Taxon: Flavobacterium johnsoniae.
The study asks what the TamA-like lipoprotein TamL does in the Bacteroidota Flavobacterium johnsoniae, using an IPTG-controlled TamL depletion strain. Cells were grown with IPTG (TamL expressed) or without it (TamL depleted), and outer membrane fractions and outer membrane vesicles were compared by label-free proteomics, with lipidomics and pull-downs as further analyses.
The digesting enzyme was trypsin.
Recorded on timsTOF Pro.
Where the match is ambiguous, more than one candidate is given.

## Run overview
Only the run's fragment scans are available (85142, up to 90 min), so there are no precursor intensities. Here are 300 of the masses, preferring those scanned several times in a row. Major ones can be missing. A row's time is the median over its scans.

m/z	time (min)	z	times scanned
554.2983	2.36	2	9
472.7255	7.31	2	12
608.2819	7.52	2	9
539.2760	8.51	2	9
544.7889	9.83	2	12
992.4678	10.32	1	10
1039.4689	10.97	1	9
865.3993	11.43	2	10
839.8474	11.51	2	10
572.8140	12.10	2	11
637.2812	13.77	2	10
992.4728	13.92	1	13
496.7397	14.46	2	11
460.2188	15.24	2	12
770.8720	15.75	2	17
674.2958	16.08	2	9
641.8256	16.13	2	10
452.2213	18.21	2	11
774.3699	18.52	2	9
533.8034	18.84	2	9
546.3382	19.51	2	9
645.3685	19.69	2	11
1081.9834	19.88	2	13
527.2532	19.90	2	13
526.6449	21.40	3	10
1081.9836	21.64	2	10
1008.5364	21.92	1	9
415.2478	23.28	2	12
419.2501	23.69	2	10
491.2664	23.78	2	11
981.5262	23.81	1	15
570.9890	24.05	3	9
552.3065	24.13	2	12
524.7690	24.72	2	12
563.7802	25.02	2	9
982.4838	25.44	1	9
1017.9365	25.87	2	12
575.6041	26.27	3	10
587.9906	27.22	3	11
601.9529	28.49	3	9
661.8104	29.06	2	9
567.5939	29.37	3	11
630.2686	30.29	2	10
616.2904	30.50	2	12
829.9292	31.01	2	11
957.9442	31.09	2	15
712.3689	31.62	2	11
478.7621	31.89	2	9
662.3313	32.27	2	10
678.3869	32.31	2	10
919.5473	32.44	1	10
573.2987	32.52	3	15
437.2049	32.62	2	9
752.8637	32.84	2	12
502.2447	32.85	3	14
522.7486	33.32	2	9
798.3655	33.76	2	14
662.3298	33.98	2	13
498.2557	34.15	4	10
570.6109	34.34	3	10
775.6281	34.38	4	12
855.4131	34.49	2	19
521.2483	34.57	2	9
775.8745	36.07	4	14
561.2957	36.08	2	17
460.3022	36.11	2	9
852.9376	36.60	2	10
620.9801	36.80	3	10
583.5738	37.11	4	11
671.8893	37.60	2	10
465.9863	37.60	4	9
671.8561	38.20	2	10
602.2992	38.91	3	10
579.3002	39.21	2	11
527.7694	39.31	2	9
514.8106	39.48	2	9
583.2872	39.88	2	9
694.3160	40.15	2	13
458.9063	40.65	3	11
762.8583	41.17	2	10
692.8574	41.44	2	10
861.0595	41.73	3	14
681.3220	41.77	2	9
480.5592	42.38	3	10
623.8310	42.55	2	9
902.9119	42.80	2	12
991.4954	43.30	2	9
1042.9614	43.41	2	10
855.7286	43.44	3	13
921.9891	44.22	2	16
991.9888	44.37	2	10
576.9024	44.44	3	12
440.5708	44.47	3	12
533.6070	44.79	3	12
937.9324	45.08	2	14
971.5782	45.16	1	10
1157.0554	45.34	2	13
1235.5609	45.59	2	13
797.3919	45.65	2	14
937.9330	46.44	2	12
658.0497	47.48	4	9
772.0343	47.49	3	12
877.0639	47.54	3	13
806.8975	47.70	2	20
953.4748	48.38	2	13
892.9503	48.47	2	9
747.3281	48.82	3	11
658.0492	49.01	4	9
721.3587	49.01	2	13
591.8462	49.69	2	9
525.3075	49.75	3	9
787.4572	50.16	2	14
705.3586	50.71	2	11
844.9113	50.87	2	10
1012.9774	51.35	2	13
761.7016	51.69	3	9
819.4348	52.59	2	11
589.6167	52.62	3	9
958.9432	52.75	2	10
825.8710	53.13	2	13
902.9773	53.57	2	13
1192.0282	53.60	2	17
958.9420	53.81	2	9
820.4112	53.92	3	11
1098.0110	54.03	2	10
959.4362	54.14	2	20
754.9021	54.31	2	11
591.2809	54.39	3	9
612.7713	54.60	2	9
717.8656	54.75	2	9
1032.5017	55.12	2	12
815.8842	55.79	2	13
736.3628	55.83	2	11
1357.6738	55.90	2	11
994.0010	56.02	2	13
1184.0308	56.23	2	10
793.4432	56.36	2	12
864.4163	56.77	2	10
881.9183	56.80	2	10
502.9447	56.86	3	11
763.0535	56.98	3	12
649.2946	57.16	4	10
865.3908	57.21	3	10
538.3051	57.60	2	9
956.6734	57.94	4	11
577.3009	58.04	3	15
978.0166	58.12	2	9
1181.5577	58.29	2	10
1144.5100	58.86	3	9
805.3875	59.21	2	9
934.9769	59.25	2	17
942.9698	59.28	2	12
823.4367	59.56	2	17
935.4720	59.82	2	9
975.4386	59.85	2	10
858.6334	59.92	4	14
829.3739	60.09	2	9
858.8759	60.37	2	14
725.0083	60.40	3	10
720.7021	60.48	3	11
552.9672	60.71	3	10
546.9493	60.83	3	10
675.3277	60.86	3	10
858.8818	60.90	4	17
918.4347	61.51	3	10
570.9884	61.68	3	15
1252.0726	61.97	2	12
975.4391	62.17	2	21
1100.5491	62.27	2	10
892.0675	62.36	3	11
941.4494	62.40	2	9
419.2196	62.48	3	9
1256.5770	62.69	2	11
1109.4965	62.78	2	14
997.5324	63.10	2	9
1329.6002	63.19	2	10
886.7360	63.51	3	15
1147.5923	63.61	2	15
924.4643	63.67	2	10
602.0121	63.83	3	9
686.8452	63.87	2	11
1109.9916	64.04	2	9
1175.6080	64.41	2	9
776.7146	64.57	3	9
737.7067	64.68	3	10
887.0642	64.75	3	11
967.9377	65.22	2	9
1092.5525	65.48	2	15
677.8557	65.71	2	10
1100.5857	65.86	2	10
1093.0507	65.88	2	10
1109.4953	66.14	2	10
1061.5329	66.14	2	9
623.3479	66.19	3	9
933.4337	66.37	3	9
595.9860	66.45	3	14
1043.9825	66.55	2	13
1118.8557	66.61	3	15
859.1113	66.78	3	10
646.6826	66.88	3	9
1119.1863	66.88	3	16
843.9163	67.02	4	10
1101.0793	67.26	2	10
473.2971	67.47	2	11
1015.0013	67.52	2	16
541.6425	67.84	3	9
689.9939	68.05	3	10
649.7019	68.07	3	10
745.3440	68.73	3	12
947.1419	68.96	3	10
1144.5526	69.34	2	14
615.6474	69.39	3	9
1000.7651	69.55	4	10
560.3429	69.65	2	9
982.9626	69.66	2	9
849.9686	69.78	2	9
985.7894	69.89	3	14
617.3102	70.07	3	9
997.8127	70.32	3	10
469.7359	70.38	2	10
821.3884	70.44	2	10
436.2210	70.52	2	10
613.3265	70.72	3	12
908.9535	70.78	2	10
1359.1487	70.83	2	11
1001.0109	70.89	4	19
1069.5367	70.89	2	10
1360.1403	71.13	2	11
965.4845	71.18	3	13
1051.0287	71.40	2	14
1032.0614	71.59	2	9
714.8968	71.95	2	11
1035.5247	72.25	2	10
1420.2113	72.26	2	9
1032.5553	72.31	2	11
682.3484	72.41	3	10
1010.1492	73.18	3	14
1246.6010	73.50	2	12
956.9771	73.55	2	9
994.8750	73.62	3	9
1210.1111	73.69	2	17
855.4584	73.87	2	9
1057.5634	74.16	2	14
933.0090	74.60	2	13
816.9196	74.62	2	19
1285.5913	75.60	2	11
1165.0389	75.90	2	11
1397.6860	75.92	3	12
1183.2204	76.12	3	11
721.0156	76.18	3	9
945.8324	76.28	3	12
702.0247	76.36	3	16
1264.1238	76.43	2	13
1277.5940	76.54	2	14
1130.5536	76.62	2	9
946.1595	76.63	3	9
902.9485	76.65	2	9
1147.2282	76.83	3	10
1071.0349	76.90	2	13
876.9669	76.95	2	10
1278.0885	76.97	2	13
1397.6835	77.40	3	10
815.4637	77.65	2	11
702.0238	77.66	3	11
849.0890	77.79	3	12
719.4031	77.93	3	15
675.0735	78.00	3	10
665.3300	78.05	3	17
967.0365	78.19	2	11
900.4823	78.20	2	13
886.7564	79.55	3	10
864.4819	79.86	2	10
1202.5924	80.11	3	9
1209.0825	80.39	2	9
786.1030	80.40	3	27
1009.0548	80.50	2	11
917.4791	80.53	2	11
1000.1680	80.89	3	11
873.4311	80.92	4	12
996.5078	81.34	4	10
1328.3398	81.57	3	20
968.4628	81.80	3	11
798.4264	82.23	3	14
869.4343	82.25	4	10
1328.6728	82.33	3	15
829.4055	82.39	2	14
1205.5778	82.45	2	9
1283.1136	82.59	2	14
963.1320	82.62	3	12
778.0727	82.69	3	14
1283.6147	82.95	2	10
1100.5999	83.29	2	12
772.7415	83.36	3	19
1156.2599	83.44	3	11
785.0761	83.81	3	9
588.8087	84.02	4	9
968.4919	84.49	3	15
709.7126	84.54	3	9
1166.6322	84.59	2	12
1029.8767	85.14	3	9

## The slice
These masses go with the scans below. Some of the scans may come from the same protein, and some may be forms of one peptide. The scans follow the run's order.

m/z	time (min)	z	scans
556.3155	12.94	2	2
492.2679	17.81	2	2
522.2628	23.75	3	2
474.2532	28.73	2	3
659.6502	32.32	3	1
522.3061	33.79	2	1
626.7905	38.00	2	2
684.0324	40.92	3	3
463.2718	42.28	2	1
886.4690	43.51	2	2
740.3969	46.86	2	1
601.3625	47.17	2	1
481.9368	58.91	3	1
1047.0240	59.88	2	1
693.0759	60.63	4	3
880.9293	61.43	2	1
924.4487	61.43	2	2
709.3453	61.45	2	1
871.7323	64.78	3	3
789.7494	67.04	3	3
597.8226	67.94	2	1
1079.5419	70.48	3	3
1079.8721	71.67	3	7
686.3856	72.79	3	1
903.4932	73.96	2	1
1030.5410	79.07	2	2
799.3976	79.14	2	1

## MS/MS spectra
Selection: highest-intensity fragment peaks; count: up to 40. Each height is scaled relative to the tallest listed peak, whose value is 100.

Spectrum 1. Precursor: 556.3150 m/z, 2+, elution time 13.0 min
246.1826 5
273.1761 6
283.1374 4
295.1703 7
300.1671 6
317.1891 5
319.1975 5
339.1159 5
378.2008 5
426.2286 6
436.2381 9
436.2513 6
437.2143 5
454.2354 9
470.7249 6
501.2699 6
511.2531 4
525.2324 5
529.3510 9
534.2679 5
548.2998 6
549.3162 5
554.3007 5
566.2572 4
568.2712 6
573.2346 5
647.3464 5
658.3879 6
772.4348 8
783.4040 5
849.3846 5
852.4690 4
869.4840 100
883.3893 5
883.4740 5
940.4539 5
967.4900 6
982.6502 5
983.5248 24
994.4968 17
Sequence: KNPNEIVAAR (confident)
Peak identities: {"869.4840": "y8", "983.5248": "y9", "454.2354": "b4", "436.2381": "b4-H2O", "529.3510": "y5", "772.4348": "y7", "658.3879": "y6", "300.1671": "y3-NH3", "437.2143": "b4-NH3", "317.1891": "y3", "378.2008": "y7-NH3^2", "566.2572": "b5-NH3", "852.4690": "y8-NH3", "283.1374": "b5-H2O^2"}

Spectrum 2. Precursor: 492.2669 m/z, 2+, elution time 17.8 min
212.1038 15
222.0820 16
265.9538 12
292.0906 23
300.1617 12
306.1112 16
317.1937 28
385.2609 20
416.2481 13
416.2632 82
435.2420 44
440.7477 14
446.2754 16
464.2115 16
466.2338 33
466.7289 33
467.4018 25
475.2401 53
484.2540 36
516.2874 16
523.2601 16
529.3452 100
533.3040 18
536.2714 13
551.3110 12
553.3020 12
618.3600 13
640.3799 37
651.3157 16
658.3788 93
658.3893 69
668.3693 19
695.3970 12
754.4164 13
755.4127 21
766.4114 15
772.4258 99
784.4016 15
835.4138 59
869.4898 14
Compared with scan 1, the neutral mass is about 128.10 Da lighter. Shared peaks include scan 1's y3, y5, y6, y7 and y8.
Sequence: NPNEIVAAR (confident)
Peak identities: {"529.3452": "y5", "772.4258": "y7", "416.2632": "y4", "658.3893": "y6", "435.2420": "y8^2", "640.3799": "y6-H2O", "317.1937": "y3", "755.4127": "y7-NH3", "212.1038": "b2", "869.4898": "y8", "754.4164": "y7-H2O", "300.1617": "y3-NH3", "553.3020": "PNEIV internal"}

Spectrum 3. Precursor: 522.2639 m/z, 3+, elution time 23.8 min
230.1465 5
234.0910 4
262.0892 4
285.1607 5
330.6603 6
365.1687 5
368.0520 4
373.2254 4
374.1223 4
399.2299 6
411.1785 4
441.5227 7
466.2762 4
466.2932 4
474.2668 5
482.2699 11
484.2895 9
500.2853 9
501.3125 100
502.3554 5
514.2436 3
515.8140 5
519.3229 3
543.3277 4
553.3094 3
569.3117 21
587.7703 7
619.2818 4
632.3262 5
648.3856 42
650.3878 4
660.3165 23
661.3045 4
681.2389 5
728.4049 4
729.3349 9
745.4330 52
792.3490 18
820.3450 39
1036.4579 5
Sequence: RLETC[Carbamidomethyl]C[Carbamidomethyl]PFPTKR (confident)
Peak identities: {"501.3125": "y4", "745.4330": "y6", "648.3856": "y5", "820.3450": "b6", "660.3165": "b5", "792.3490": "a6", "482.2699": "b4-H2O", "500.2853": "b4", "484.2895": "y4-NH3", "330.6603": "b5^2", "399.2299": "b3", "728.4049": "y6-NH3", "373.2254": "y6^2"}

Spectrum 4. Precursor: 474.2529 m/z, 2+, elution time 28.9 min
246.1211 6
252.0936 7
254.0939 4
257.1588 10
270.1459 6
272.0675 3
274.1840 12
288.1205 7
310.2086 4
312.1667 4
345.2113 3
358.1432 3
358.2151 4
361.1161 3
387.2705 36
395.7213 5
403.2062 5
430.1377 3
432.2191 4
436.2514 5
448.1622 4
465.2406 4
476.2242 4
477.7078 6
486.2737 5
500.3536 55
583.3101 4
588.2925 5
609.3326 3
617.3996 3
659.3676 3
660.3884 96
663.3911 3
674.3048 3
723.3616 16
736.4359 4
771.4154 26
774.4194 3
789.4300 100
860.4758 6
Sequence: SAEC[Carbamidomethyl]IIVR (confident)
Peak identities: {"789.4300": "y6", "660.3884": "y5", "500.3536": "y4", "387.2705": "y3", "771.4154": "y6-H2O", "274.1840": "y2", "257.1588": "y2-NH3", "288.1205": "b3", "860.4758": "y7", "486.2737": "C[Carbamidomethyl]IIV internal", "465.2406": "p-H2O^2", "361.1161": "AEC[Carbamidomethyl] internal", "674.3048": "b6", "430.1377": "b4-H2O"}

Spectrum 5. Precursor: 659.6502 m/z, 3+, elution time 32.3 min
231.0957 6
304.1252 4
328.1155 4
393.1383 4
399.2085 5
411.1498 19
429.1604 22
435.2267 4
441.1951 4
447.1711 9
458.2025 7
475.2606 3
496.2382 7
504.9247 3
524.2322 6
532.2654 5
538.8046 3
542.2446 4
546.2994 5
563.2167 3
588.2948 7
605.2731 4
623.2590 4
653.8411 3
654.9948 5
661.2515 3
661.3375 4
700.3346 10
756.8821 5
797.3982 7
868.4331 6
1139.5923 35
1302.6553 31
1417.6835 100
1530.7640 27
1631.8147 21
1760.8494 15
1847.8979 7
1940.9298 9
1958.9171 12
Sequence: ESETIDYGTIAHNADGKR (confident)
Peak identities: {"1417.6835": "y13", "1139.5923": "y11", "1302.6553": "y12", "1530.7640": "y14", "429.1604": "b4-H2O", "1631.8147": "y15", "1760.8494": "y16", "700.3346": "y13-H2O^2", "447.1711": "b4", "797.3982": "y7", "1847.8979": "y17", "231.0957": "ET internal", "868.4331": "y8", "399.2085": "y7^2", "546.2994": "y5", "756.8821": "y14-H2O^2", "542.2446": "b5-H2O", "328.1155": "b3-H2O", "435.2267": "YGTI internal", "475.2606": "y4"}

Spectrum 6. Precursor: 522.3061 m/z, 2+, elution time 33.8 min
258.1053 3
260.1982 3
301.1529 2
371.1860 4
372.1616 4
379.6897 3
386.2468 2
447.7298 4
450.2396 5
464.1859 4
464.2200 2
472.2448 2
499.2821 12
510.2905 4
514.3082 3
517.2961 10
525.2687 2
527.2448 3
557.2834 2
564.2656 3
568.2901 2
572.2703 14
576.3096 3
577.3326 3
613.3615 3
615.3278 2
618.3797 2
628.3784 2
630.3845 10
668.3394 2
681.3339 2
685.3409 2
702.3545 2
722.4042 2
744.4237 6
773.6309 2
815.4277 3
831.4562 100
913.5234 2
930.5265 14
Sequence: IVSNIQEIK (confident)
Peak identities: {"831.4562": "y7", "930.5265": "y8", "499.2821": "y4-H2O", "517.2961": "y4", "630.3845": "y5", "744.4237": "y6", "510.2905": "b5-NH3", "260.1982": "y2", "613.3615": "y5-NH3", "301.1529": "VSN internal"}

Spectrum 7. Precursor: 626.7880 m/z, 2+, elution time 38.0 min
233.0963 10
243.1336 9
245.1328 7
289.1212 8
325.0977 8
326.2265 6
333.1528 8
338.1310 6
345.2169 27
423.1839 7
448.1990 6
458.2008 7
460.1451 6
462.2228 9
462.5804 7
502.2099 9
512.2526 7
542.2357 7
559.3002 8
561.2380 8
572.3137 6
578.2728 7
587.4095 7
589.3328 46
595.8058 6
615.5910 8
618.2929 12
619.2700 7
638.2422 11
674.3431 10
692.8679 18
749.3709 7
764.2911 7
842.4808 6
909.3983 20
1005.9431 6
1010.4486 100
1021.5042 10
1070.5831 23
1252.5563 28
Sequence: LETC[Carbamidomethyl]C[Carbamidomethyl]PFPTK (confident)
Peak identities: {"1010.4486": "y8", "589.3328": "y5", "345.2169": "y3", "909.3983": "y7", "243.1336": "b2", "502.2099": "C[Carbamidomethyl]PFP internal", "561.2380": "y9-H2O^2", "749.3709": "y6", "572.3137": "y5-NH3"}

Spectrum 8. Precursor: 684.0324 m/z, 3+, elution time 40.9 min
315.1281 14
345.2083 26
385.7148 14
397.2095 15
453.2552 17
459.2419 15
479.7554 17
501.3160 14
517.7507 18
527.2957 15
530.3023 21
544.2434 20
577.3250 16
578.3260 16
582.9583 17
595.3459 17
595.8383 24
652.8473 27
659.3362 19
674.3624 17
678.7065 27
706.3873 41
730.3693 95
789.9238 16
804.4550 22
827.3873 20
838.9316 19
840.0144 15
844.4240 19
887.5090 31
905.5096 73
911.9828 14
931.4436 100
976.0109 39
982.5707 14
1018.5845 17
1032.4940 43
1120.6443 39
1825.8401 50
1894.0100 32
Sequence: VGAFTKTVTITSNAEGQPTK (confident)
Peak identities: {"931.4436": "y9", "730.3693": "y7", "905.5096": "b9", "1032.4940": "y10", "976.0109": "y19^2", "1894.0100": "y18", "887.5090": "b9-H2O", "345.2083": "y3", "804.4550": "b8", "530.3023": "y5", "827.3873": "y8-NH3", "844.4240": "y8", "659.3362": "y6", "453.2552": "b9^2", "1018.5845": "b10", "315.1281": "NAE internal", "911.9828": "y17^2"}

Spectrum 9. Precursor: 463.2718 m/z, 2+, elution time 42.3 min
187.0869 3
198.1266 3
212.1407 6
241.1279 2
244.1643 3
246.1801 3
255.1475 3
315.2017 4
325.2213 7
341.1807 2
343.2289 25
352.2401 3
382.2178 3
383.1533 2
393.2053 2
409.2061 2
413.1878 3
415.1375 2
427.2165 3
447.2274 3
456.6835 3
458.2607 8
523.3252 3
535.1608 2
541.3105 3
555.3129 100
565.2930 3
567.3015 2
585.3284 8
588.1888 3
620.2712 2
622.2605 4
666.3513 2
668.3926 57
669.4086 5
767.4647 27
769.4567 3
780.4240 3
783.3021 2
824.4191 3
Sequence: GTVLPDPVK (confident)
Peak identities: {"555.3129": "y5", "668.3926": "y6", "767.4647": "y7", "343.2289": "y3", "458.2607": "y4", "325.2213": "y3-H2O", "246.1801": "y2", "565.2930": "b6-H2O", "409.2061": "PDPV internal"}

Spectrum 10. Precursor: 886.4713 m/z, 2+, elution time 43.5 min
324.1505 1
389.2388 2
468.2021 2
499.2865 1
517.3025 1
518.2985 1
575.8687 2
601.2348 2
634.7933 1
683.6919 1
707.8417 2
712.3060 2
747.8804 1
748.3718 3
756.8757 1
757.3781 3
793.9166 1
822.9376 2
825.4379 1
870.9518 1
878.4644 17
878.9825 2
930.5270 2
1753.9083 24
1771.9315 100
Sequence: QGHYDKIVSNIQEIK (probable)
Peak identities: {"1771.9315": "p", "748.3718": "b13-NH3^2", "468.2021": "b4-H2O", "601.2348": "b5", "389.2388": "y3", "712.3060": "b6-NH3", "930.5270": "y8", "517.3025": "y4", "747.8804": "b13-H2O^2", "756.8757": "b13^2", "499.2865": "y4-H2O"}

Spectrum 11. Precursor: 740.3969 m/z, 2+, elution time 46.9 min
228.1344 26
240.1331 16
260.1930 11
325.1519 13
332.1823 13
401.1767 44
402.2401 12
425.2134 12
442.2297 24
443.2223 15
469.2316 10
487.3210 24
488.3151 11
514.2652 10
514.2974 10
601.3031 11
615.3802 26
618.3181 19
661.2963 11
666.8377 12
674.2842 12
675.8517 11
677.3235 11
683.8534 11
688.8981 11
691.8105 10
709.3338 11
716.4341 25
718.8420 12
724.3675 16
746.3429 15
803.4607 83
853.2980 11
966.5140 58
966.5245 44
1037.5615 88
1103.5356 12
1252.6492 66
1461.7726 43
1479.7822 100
Sequence: INSQAYSTQNLLK (confident)
Peak identities: {"1479.7822": "p", "1037.5615": "y9", "803.4607": "y7", "1252.6492": "y11", "401.1767": "NSQA internal", "966.5245": "y8", "228.1344": "b2", "615.3802": "y5", "716.4341": "y6", "487.3210": "y4", "618.3181": "y11-NH3^2", "746.3429": "b7-H2O", "443.2223": "b4", "425.2134": "b4-H2O", "402.2401": "y7^2", "677.3235": "b6", "683.8534": "y12^2", "260.1930": "y2", "514.2652": "b5"}

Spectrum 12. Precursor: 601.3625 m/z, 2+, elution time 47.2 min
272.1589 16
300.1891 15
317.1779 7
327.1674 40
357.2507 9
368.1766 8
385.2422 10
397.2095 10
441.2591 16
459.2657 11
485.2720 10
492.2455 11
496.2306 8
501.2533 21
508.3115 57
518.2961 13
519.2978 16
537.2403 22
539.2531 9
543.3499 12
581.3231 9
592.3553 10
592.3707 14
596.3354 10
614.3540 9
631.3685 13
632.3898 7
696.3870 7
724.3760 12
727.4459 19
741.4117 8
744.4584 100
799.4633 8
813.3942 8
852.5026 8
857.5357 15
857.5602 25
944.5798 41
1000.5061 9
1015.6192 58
Sequence: SVASILLENKK (confident)
Peak identities: {"744.4584": "y6", "1015.6192": "y9", "508.3115": "y9^2", "944.5798": "y8", "327.1674": "b4-H2O", "727.4459": "y6-NH3", "519.2978": "b10-H2O^2", "272.1589": "ASI internal", "857.5357": "y7", "631.3685": "y5", "518.2961": "y4", "385.2422": "ASIL internal", "592.3553": "p-H2O^2", "485.2720": "LENK internal", "614.3540": "y5-NH3"}

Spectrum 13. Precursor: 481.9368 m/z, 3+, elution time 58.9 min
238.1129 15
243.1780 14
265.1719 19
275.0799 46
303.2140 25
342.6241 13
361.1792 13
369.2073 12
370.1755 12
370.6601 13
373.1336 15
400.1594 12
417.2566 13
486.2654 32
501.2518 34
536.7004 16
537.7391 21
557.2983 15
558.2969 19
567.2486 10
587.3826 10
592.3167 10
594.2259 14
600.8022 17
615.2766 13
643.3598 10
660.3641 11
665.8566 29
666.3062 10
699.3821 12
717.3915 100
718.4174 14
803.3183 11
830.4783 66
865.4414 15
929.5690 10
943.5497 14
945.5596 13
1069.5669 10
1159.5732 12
Sequence: ILC[Carbamidomethyl]NLLGDEIKR (confident)
Peak identities: {"717.3915": "y6", "830.4783": "y7", "501.2518": "b4", "665.8566": "y11^2", "303.2140": "y2", "600.8022": "y10-NH3^2", "943.5497": "y8", "699.3821": "y6-H2O", "660.3641": "y5"}

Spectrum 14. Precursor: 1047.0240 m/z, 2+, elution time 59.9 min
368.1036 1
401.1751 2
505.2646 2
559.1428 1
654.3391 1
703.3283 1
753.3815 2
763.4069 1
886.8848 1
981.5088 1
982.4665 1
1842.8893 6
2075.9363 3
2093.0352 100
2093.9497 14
Sequence: LHPNEGIVQMAGVEDNLEK (possible)
Peak identities: {"2093.0352": "p", "1842.8893": "y17"}

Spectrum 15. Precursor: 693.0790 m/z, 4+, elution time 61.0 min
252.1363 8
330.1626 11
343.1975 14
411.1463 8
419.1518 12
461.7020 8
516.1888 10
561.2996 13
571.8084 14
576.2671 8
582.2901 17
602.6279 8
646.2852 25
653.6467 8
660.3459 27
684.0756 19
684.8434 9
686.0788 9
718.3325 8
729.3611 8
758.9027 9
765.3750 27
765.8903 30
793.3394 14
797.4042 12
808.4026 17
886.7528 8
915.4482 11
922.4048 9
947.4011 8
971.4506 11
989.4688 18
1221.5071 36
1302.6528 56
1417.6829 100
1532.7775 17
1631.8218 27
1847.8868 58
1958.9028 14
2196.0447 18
Relative to scan 5, this peptide measures about 792.36 Da heavier. Recurring here: that scan's y7, y12, y13, y15 and y17.
Sequence: IEGAGM[Oxidation]AFESETIDYGTIAHNADGKR (probable)
Peak identities: {"1417.6829": "y13", "1847.8868": "y17", "1302.6528": "y12", "1221.5071": "b12-H2O", "765.8903": "y14^2", "660.3459": "y6", "1631.8218": "y15", "646.2852": "b7", "582.2901": "b7-CH4SO", "1958.9028": "y18-H2O", "343.1975": "GTIA internal", "561.2996": "y11-H2O^2", "797.4042": "y7", "915.4482": "y17-H2O^2", "922.4048": "b9", "729.3611": "b8-CH4SO"}

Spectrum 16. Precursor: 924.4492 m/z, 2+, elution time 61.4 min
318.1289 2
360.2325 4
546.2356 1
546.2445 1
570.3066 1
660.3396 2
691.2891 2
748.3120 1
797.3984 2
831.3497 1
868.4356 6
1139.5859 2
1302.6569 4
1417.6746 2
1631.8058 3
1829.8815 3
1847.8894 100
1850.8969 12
Compared with scan 5, the neutral mass is about 129.04 Da lighter. Shared peaks include scan 5's y7, y8, y11, y12, y13 and y15. Shifted by that mass: scan 5's b4 to 318.1289 (b3 here).
Sequence: SETIDYGTIAHNADGKR (confident)
Peak identities: {"1847.8894": "p", "868.4356": "y8", "360.2325": "y3", "1302.6569": "y12", "1631.8058": "y15", "318.1289": "b3", "1417.6746": "y13", "1139.5859": "y11", "660.3396": "y6", "797.3984": "y7", "691.2891": "b6-H2O", "546.2445": "b5", "748.3120": "b7-H2O"}

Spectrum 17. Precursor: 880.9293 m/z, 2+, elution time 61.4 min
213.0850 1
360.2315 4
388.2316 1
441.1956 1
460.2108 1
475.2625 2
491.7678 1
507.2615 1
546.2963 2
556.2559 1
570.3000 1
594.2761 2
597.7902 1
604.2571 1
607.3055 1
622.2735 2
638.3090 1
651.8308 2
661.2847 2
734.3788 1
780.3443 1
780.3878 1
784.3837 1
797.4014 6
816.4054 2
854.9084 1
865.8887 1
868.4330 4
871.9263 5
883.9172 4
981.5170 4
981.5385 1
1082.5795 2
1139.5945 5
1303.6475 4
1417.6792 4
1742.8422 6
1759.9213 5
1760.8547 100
Against scan 16, the neutral mass is about 87.04 Da lighter. The peaks in common include that scan's y3, y7, y8, y11 and y13.
Sequence: ETIDYGTIAHNADGKR (confident)
Peak identities: {"1760.8547": "p", "797.4014": "y7", "1139.5945": "y11", "871.9263": "p-H2O^2", "868.4330": "y8", "981.5170": "y9", "1417.6792": "y13", "360.2315": "y3", "1082.5795": "y10", "651.8308": "y12^2", "546.2963": "y5", "816.4054": "y15^2", "661.2847": "b6-H2O", "622.2735": "b5", "594.2761": "a5", "475.2625": "y4", "780.3443": "b7", "570.3000": "y11^2", "213.0850": "b2-H2O", "780.3878": "y7-NH3", "604.2571": "b5-H2O", "441.1956": "b4-H2O"}

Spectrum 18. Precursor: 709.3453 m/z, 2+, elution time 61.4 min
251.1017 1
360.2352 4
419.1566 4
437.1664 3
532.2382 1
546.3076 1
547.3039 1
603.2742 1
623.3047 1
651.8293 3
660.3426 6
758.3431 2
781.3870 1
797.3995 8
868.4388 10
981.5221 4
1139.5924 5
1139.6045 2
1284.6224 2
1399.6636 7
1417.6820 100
Against scan 17, the neutral mass is about 343.17 Da lighter. Shared peaks include scan 17's y3, y7, y8, y9, y11 and y12^2. Shifted by that mass: that scan's b7 to 437.1664 (b4 here).
Sequence: DYGTIAHNADGKR (confident)
Peak identities: {"1417.6820": "p", "868.4388": "y8", "797.3995": "y7", "660.3426": "y6", "1139.5924": "y11", "981.5221": "y9", "419.1566": "b4-H2O", "360.2352": "y3", "651.8293": "y12^2", "437.1664": "b4", "758.3431": "b7", "603.2742": "b6-H2O", "532.2382": "b5-H2O", "251.1017": "a2"}

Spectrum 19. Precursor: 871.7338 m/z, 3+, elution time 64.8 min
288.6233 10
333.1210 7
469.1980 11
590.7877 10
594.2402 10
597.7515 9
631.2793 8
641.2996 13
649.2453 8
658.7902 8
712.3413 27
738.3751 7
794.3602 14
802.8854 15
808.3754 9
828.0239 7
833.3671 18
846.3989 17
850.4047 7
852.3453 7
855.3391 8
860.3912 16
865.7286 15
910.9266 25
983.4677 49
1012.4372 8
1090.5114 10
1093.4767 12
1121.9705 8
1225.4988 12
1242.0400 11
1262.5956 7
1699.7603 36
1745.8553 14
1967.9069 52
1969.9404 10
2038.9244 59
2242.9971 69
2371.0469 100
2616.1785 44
Sequence: IEGAGM[Oxidation]AFESETIDYGTIAHNADGK (probable)
Peak identities: {"2371.0469": "y23", "2242.9971": "y21", "2038.9244": "y19", "1967.9069": "y18", "712.3413": "y7", "910.9266": "y17^2", "846.3989": "y16^2", "802.8854": "y15^2", "865.7286": "p-H2O^3", "794.3602": "y15-NH3^2", "641.2996": "y6", "1093.4767": "y20^2", "1242.0400": "y24-NH3^2", "333.1210": "GAGM[Oxidation] internal", "850.4047": "p-CH4SO^3"}

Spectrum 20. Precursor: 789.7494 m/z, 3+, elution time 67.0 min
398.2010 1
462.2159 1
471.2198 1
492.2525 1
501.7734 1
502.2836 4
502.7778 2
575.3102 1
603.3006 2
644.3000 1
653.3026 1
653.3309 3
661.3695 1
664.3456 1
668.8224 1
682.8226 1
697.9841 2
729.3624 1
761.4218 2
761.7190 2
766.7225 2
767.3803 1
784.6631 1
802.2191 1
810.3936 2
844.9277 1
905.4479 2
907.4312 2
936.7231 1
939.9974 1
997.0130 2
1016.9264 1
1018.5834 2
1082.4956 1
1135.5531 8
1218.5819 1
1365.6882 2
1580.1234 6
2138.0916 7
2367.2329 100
Sequence: TKFDGIVSTITSN[Deamidated]GKEIIEEGK (probable)
Peak identities: {"2367.2329": "p", "2138.0916": "y20", "653.3309": "y12^2", "761.4218": "b7", "1365.6882": "b13", "664.3456": "y19^3", "844.9277": "y16-NH3^2", "462.2159": "y4", "767.3803": "b15-NH3^2", "492.2525": "b4", "575.3102": "y5", "501.7734": "y9^2"}

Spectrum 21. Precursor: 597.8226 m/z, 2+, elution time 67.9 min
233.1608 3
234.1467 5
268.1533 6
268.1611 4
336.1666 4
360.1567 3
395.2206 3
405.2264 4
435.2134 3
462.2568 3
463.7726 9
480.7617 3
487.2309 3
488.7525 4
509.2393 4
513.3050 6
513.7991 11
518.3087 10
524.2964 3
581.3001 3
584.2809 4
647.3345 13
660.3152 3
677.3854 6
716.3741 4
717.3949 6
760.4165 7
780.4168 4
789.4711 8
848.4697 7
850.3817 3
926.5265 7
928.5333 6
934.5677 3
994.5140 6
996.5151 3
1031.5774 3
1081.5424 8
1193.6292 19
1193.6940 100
Sequence: LSSFLNALDSK (confident)
Peak identities: {"647.3345": "y6", "1081.5424": "y10", "760.4165": "y7", "994.5140": "y9", "234.1467": "y2", "716.3741": "b7-NH3", "488.7525": "y9-H2O^2", "462.2568": "y4"}

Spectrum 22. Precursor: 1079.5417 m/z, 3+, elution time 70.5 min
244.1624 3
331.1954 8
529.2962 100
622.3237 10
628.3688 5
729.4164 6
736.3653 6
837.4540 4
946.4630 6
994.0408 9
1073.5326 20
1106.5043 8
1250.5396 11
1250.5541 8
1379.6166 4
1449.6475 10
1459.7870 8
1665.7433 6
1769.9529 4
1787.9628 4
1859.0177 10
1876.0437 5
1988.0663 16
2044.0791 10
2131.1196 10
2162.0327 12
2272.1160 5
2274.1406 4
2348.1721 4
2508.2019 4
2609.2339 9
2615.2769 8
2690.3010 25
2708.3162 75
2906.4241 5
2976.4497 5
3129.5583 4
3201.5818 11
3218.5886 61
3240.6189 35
Sequence: EFVFVNNGTKPLIITNAQGSC[Carbamidomethyl]GC[Carbamidomethyl]TVPTSPK (confident)
Peak identities: {"529.2962": "y5", "2708.3162": "b25", "2690.3010": "b25-H2O", "1073.5326": "p-H2O^3", "2044.0791": "b19", "1859.0177": "b17", "1449.6475": "y14", "2131.1196": "b20", "622.3237": "b5", "2609.2339": "b24", "994.0408": "b18^2", "1459.7870": "b13", "1106.5043": "y10", "331.1954": "y3", "1250.5541": "y12", "2615.2769": "y25", "729.4164": "y7", "736.3653": "b6", "946.4630": "y9", "2976.4497": "b28-NH3", "2906.4241": "b27", "628.3688": "y6", "2348.1721": "b22", "2508.2019": "b23", "1787.9628": "b16", "837.4540": "b15^2", "1769.9529": "b16-H2O", "2274.1406": "b21-NH3", "244.1624": "y2"}

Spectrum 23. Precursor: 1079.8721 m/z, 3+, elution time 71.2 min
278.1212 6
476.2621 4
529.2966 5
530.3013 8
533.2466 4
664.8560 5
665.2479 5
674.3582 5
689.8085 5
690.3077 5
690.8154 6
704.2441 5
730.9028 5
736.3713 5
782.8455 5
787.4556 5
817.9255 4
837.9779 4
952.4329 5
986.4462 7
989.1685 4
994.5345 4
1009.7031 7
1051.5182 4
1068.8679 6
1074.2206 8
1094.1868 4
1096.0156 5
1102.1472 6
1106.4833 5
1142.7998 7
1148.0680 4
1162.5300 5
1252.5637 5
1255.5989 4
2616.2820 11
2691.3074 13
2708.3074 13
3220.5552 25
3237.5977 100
Sequence: EFVFVNN[Deamidated]GTKPLIITNAQGSC[Carbamidomethyl]GC[Carbamidomethyl]TVPTSPK (possible); else EFVFVNNGTKPLIITN[Deamidated]AQGSC[Carbamidomethyl]GC[Carbamidomethyl]TVPTSPK (unlikely); else EFVFVNNGTKPLIITNAQ[Deamidated]GSC[Carbamidomethyl]GC[Carbamidomethyl]TVPTSPK (unlikely)
These differ only in where the modification sits.
Peak identities (top candidate): {"3237.5977": "p", "2691.3074": "b25-H2O", "2616.2820": "y25", "690.8154": "y13^2 13C2", "529.2966": "y5", "1106.4833": "y10", "674.3582": "b12^2", "690.3077": "y13^2 13C", "736.3713": "b6", "689.8085": "y13^2", "730.9028": "b13^2", "994.5345": "b18^2"}

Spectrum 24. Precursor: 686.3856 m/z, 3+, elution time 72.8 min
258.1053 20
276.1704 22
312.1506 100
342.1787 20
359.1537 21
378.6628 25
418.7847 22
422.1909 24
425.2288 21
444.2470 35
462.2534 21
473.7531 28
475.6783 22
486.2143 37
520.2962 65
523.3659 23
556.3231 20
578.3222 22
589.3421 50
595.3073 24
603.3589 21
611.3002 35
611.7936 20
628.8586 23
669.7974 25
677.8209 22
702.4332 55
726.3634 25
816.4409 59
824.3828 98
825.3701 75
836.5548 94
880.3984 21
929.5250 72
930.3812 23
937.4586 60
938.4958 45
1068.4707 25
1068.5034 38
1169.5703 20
Sequence: HGPIALIDEQM[Oxidation]PVIVIAPK (possible)
Peak identities: {"836.5548": "y8", "702.4332": "b7", "589.3421": "b6", "611.3002": "b11^2", "473.7531": "b9^2", "418.7847": "y8^2", "556.3231": "y10^2"}

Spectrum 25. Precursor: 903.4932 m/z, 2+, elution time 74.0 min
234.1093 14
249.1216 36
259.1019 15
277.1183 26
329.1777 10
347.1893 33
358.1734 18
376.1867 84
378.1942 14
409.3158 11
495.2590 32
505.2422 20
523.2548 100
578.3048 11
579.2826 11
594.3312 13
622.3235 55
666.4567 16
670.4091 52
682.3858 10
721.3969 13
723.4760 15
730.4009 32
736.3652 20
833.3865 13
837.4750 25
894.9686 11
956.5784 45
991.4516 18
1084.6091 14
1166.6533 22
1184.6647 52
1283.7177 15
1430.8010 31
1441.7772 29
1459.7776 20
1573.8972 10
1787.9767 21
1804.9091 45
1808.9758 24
Against scan 22, the neutral mass is about 1430.63 Da lighter. The peaks in common include that scan's b5 and b6. Moved by the same mass: scan 22's y25 to 1184.6647 (y11 here).
Sequence: EFVFVNNGTKPLIITN (confident)
Peak identities: {"523.2548": "b4", "376.1867": "b3", "622.3235": "b5", "670.4091": "y6", "1184.6647": "y11", "956.5784": "y9", "249.1216": "a2", "347.1893": "y3", "495.2590": "a4", "730.4009": "b13^2", "1430.8010": "y13", "1441.7772": "b13-H2O", "277.1183": "b2", "1166.6533": "y11-H2O", "736.3652": "b6", "505.2422": "b4-H2O", "358.1734": "b3-H2O", "991.4516": "b9-NH3", "234.1093": "y2", "721.3969": "b13-H2O^2", "594.3312": "a5", "833.3865": "b7-NH3"}

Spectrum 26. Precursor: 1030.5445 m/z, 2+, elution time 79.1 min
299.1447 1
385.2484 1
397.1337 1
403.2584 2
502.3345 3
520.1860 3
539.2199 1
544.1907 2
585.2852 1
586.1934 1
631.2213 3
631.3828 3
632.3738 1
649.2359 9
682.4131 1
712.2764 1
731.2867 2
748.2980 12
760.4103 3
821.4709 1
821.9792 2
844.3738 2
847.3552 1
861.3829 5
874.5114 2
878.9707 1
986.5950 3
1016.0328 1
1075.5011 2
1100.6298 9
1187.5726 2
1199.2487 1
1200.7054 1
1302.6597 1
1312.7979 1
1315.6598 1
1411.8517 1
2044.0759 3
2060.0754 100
Sequence: SDTDTEVLVNLIEEVQKK (confident)
Peak identities: {"2060.0754": "p", "748.2980": "b7", "649.2359": "b6", "1100.6298": "y9", "861.3829": "b8", "631.3828": "y5", "631.2213": "b6-H2O", "520.1860": "b5", "502.3345": "y4", "986.5950": "y8", "760.4103": "y6", "821.9792": "y14^2 13C", "403.2584": "y3", "1187.5726": "b11", "878.9707": "y15^2", "1312.7979": "y11", "821.4709": "y14^2", "1411.8517": "y12"}

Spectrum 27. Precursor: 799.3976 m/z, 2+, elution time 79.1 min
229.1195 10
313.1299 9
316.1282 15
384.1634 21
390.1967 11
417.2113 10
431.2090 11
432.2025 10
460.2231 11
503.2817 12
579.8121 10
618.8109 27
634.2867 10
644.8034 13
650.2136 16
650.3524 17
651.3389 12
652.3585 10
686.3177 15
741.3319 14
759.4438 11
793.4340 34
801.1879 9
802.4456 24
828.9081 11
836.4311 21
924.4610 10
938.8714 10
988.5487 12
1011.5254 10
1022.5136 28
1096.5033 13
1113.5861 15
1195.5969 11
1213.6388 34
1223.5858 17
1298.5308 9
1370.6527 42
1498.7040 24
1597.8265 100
Sequence: VQFGSGWWFLDQK (confident)
Peak identities: {"1370.6527": "y11", "1022.5136": "y7", "1498.7040": "y12", "836.4311": "y6", "1223.5858": "y10", "650.3524": "y5", "503.2817": "y4", "390.1967": "y3"}

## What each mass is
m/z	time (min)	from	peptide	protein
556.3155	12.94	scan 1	KNPNEIVAAR	glmS
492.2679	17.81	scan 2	NPNEIVAAR	glmS
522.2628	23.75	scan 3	RLETC[Carbamidomethyl]C[Carbamidomethyl]PFPTKR	Hypothetical lipoprotein (A5FE51)
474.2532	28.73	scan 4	SAEC[Carbamidomethyl]IIVR	rpmJ
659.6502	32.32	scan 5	ESETIDYGTIAHNADGKR	DUF1573 domain-containing protein (A5FJ62)
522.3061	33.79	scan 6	IVSNIQEIK	glmS
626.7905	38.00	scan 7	LETC[Carbamidomethyl]C[Carbamidomethyl]PFPTK	Hypothetical lipoprotein (A5FE51)
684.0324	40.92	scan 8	VGAFTKTVTITSNAEGQPTK	DUF1573 domain-containing protein (A5FJ62)
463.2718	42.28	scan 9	GTVLPDPVK	DUF1573 domain-containing protein (A5FJ62)
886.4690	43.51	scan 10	QGHYDKIVSNIQEIK	glmS
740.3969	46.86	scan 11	INSQAYSTQNLLK	uxaC
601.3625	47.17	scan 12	SVASILLENKK	4-hydroxy-tetrahydrodipicolinate reductase (A0A1J7CHR6)
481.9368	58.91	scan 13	ILC[Carbamidomethyl]NLLGDEIKR	uxaC
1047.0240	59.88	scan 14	LHPNEGIVQMAGVEDNLEK (uncertain)	glmS, if the peptide is right
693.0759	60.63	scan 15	IEGAGM[Oxidation]AFESETIDYGTIAHNADGKR	DUF1573 domain-containing protein (A5FJ62)
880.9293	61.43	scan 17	ETIDYGTIAHNADGKR	DUF1573 domain-containing protein (A5FJ62)
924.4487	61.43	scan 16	SETIDYGTIAHNADGKR	DUF1573 domain-containing protein (A5FJ62)
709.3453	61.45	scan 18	DYGTIAHNADGKR	DUF1573 domain-containing protein (A5FJ62)
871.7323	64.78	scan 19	IEGAGM[Oxidation]AFESETIDYGTIAHNADGK	DUF1573 domain-containing protein (A5FJ62)
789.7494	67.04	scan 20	TKFDGIVSTITSN[Deamidated]GKEIIEEGK	Gas vesicle protein (A5FHH2)
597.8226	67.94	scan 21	LSSFLNALDSK	uxaC
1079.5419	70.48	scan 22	EFVFVNNGTKPLIITNAQGSC[Carbamidomethyl]GC[Carbamidomethyl]TVPTSPK	DUF1573 domain-containing protein (A5FJ62)
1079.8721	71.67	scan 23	EFVFVNN[Deamidated]GTKPLIITNAQGSC[Carbamidomethyl]GC[Carbamidomethyl]TVPTSPK (only a guess)	DUF1573 domain-containing protein (A5FJ62), if the peptide is right
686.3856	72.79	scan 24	HGPIALIDEQM[Oxidation]PVIVIAPK (uncertain)	glmS, if the peptide is right
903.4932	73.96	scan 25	EFVFVNNGTKPLIITN	DUF1573 domain-containing protein (A5FJ62)
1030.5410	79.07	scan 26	SDTDTEVLVNLIEEVQKK	glmS
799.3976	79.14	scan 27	VQFGSGWWFLDQK	uxaC

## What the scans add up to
- Scans 1, 2, 6, 10 and 26: 5 peptides of Glutamine--fructose-6-phosphate aminotransferase [isomerizing] (glmS, A0A1M5R4V5). These scans cover residues 124-141, 169-178 and 531-545 of its 616 residues. Scans 14 and 24 may belong here too.
- Scans 3 and 7: 2 peptides of Hypothetical lipoprotein (Fjoh_3511, A5FE51). These scans cover residues 94-105 of its 150 residues.
- Scans 5, 8, 9, 15, 16, 17, 18, 19, 22 and 25: 10 peptides of DUF1573 domain-containing protein (Fjoh_1722, A5FJ62). These scans cover residues 36-91, 111-130 and 136-144 of its 145 residues. Scan 23 may belong here too.
- Scans 11, 13, 21 and 27: 4 peptides of Uronate isomerase (uxaC, A5FC03). These scans cover residues 136-148, 330-340, 375-387 and 428-439 of its 467 residues.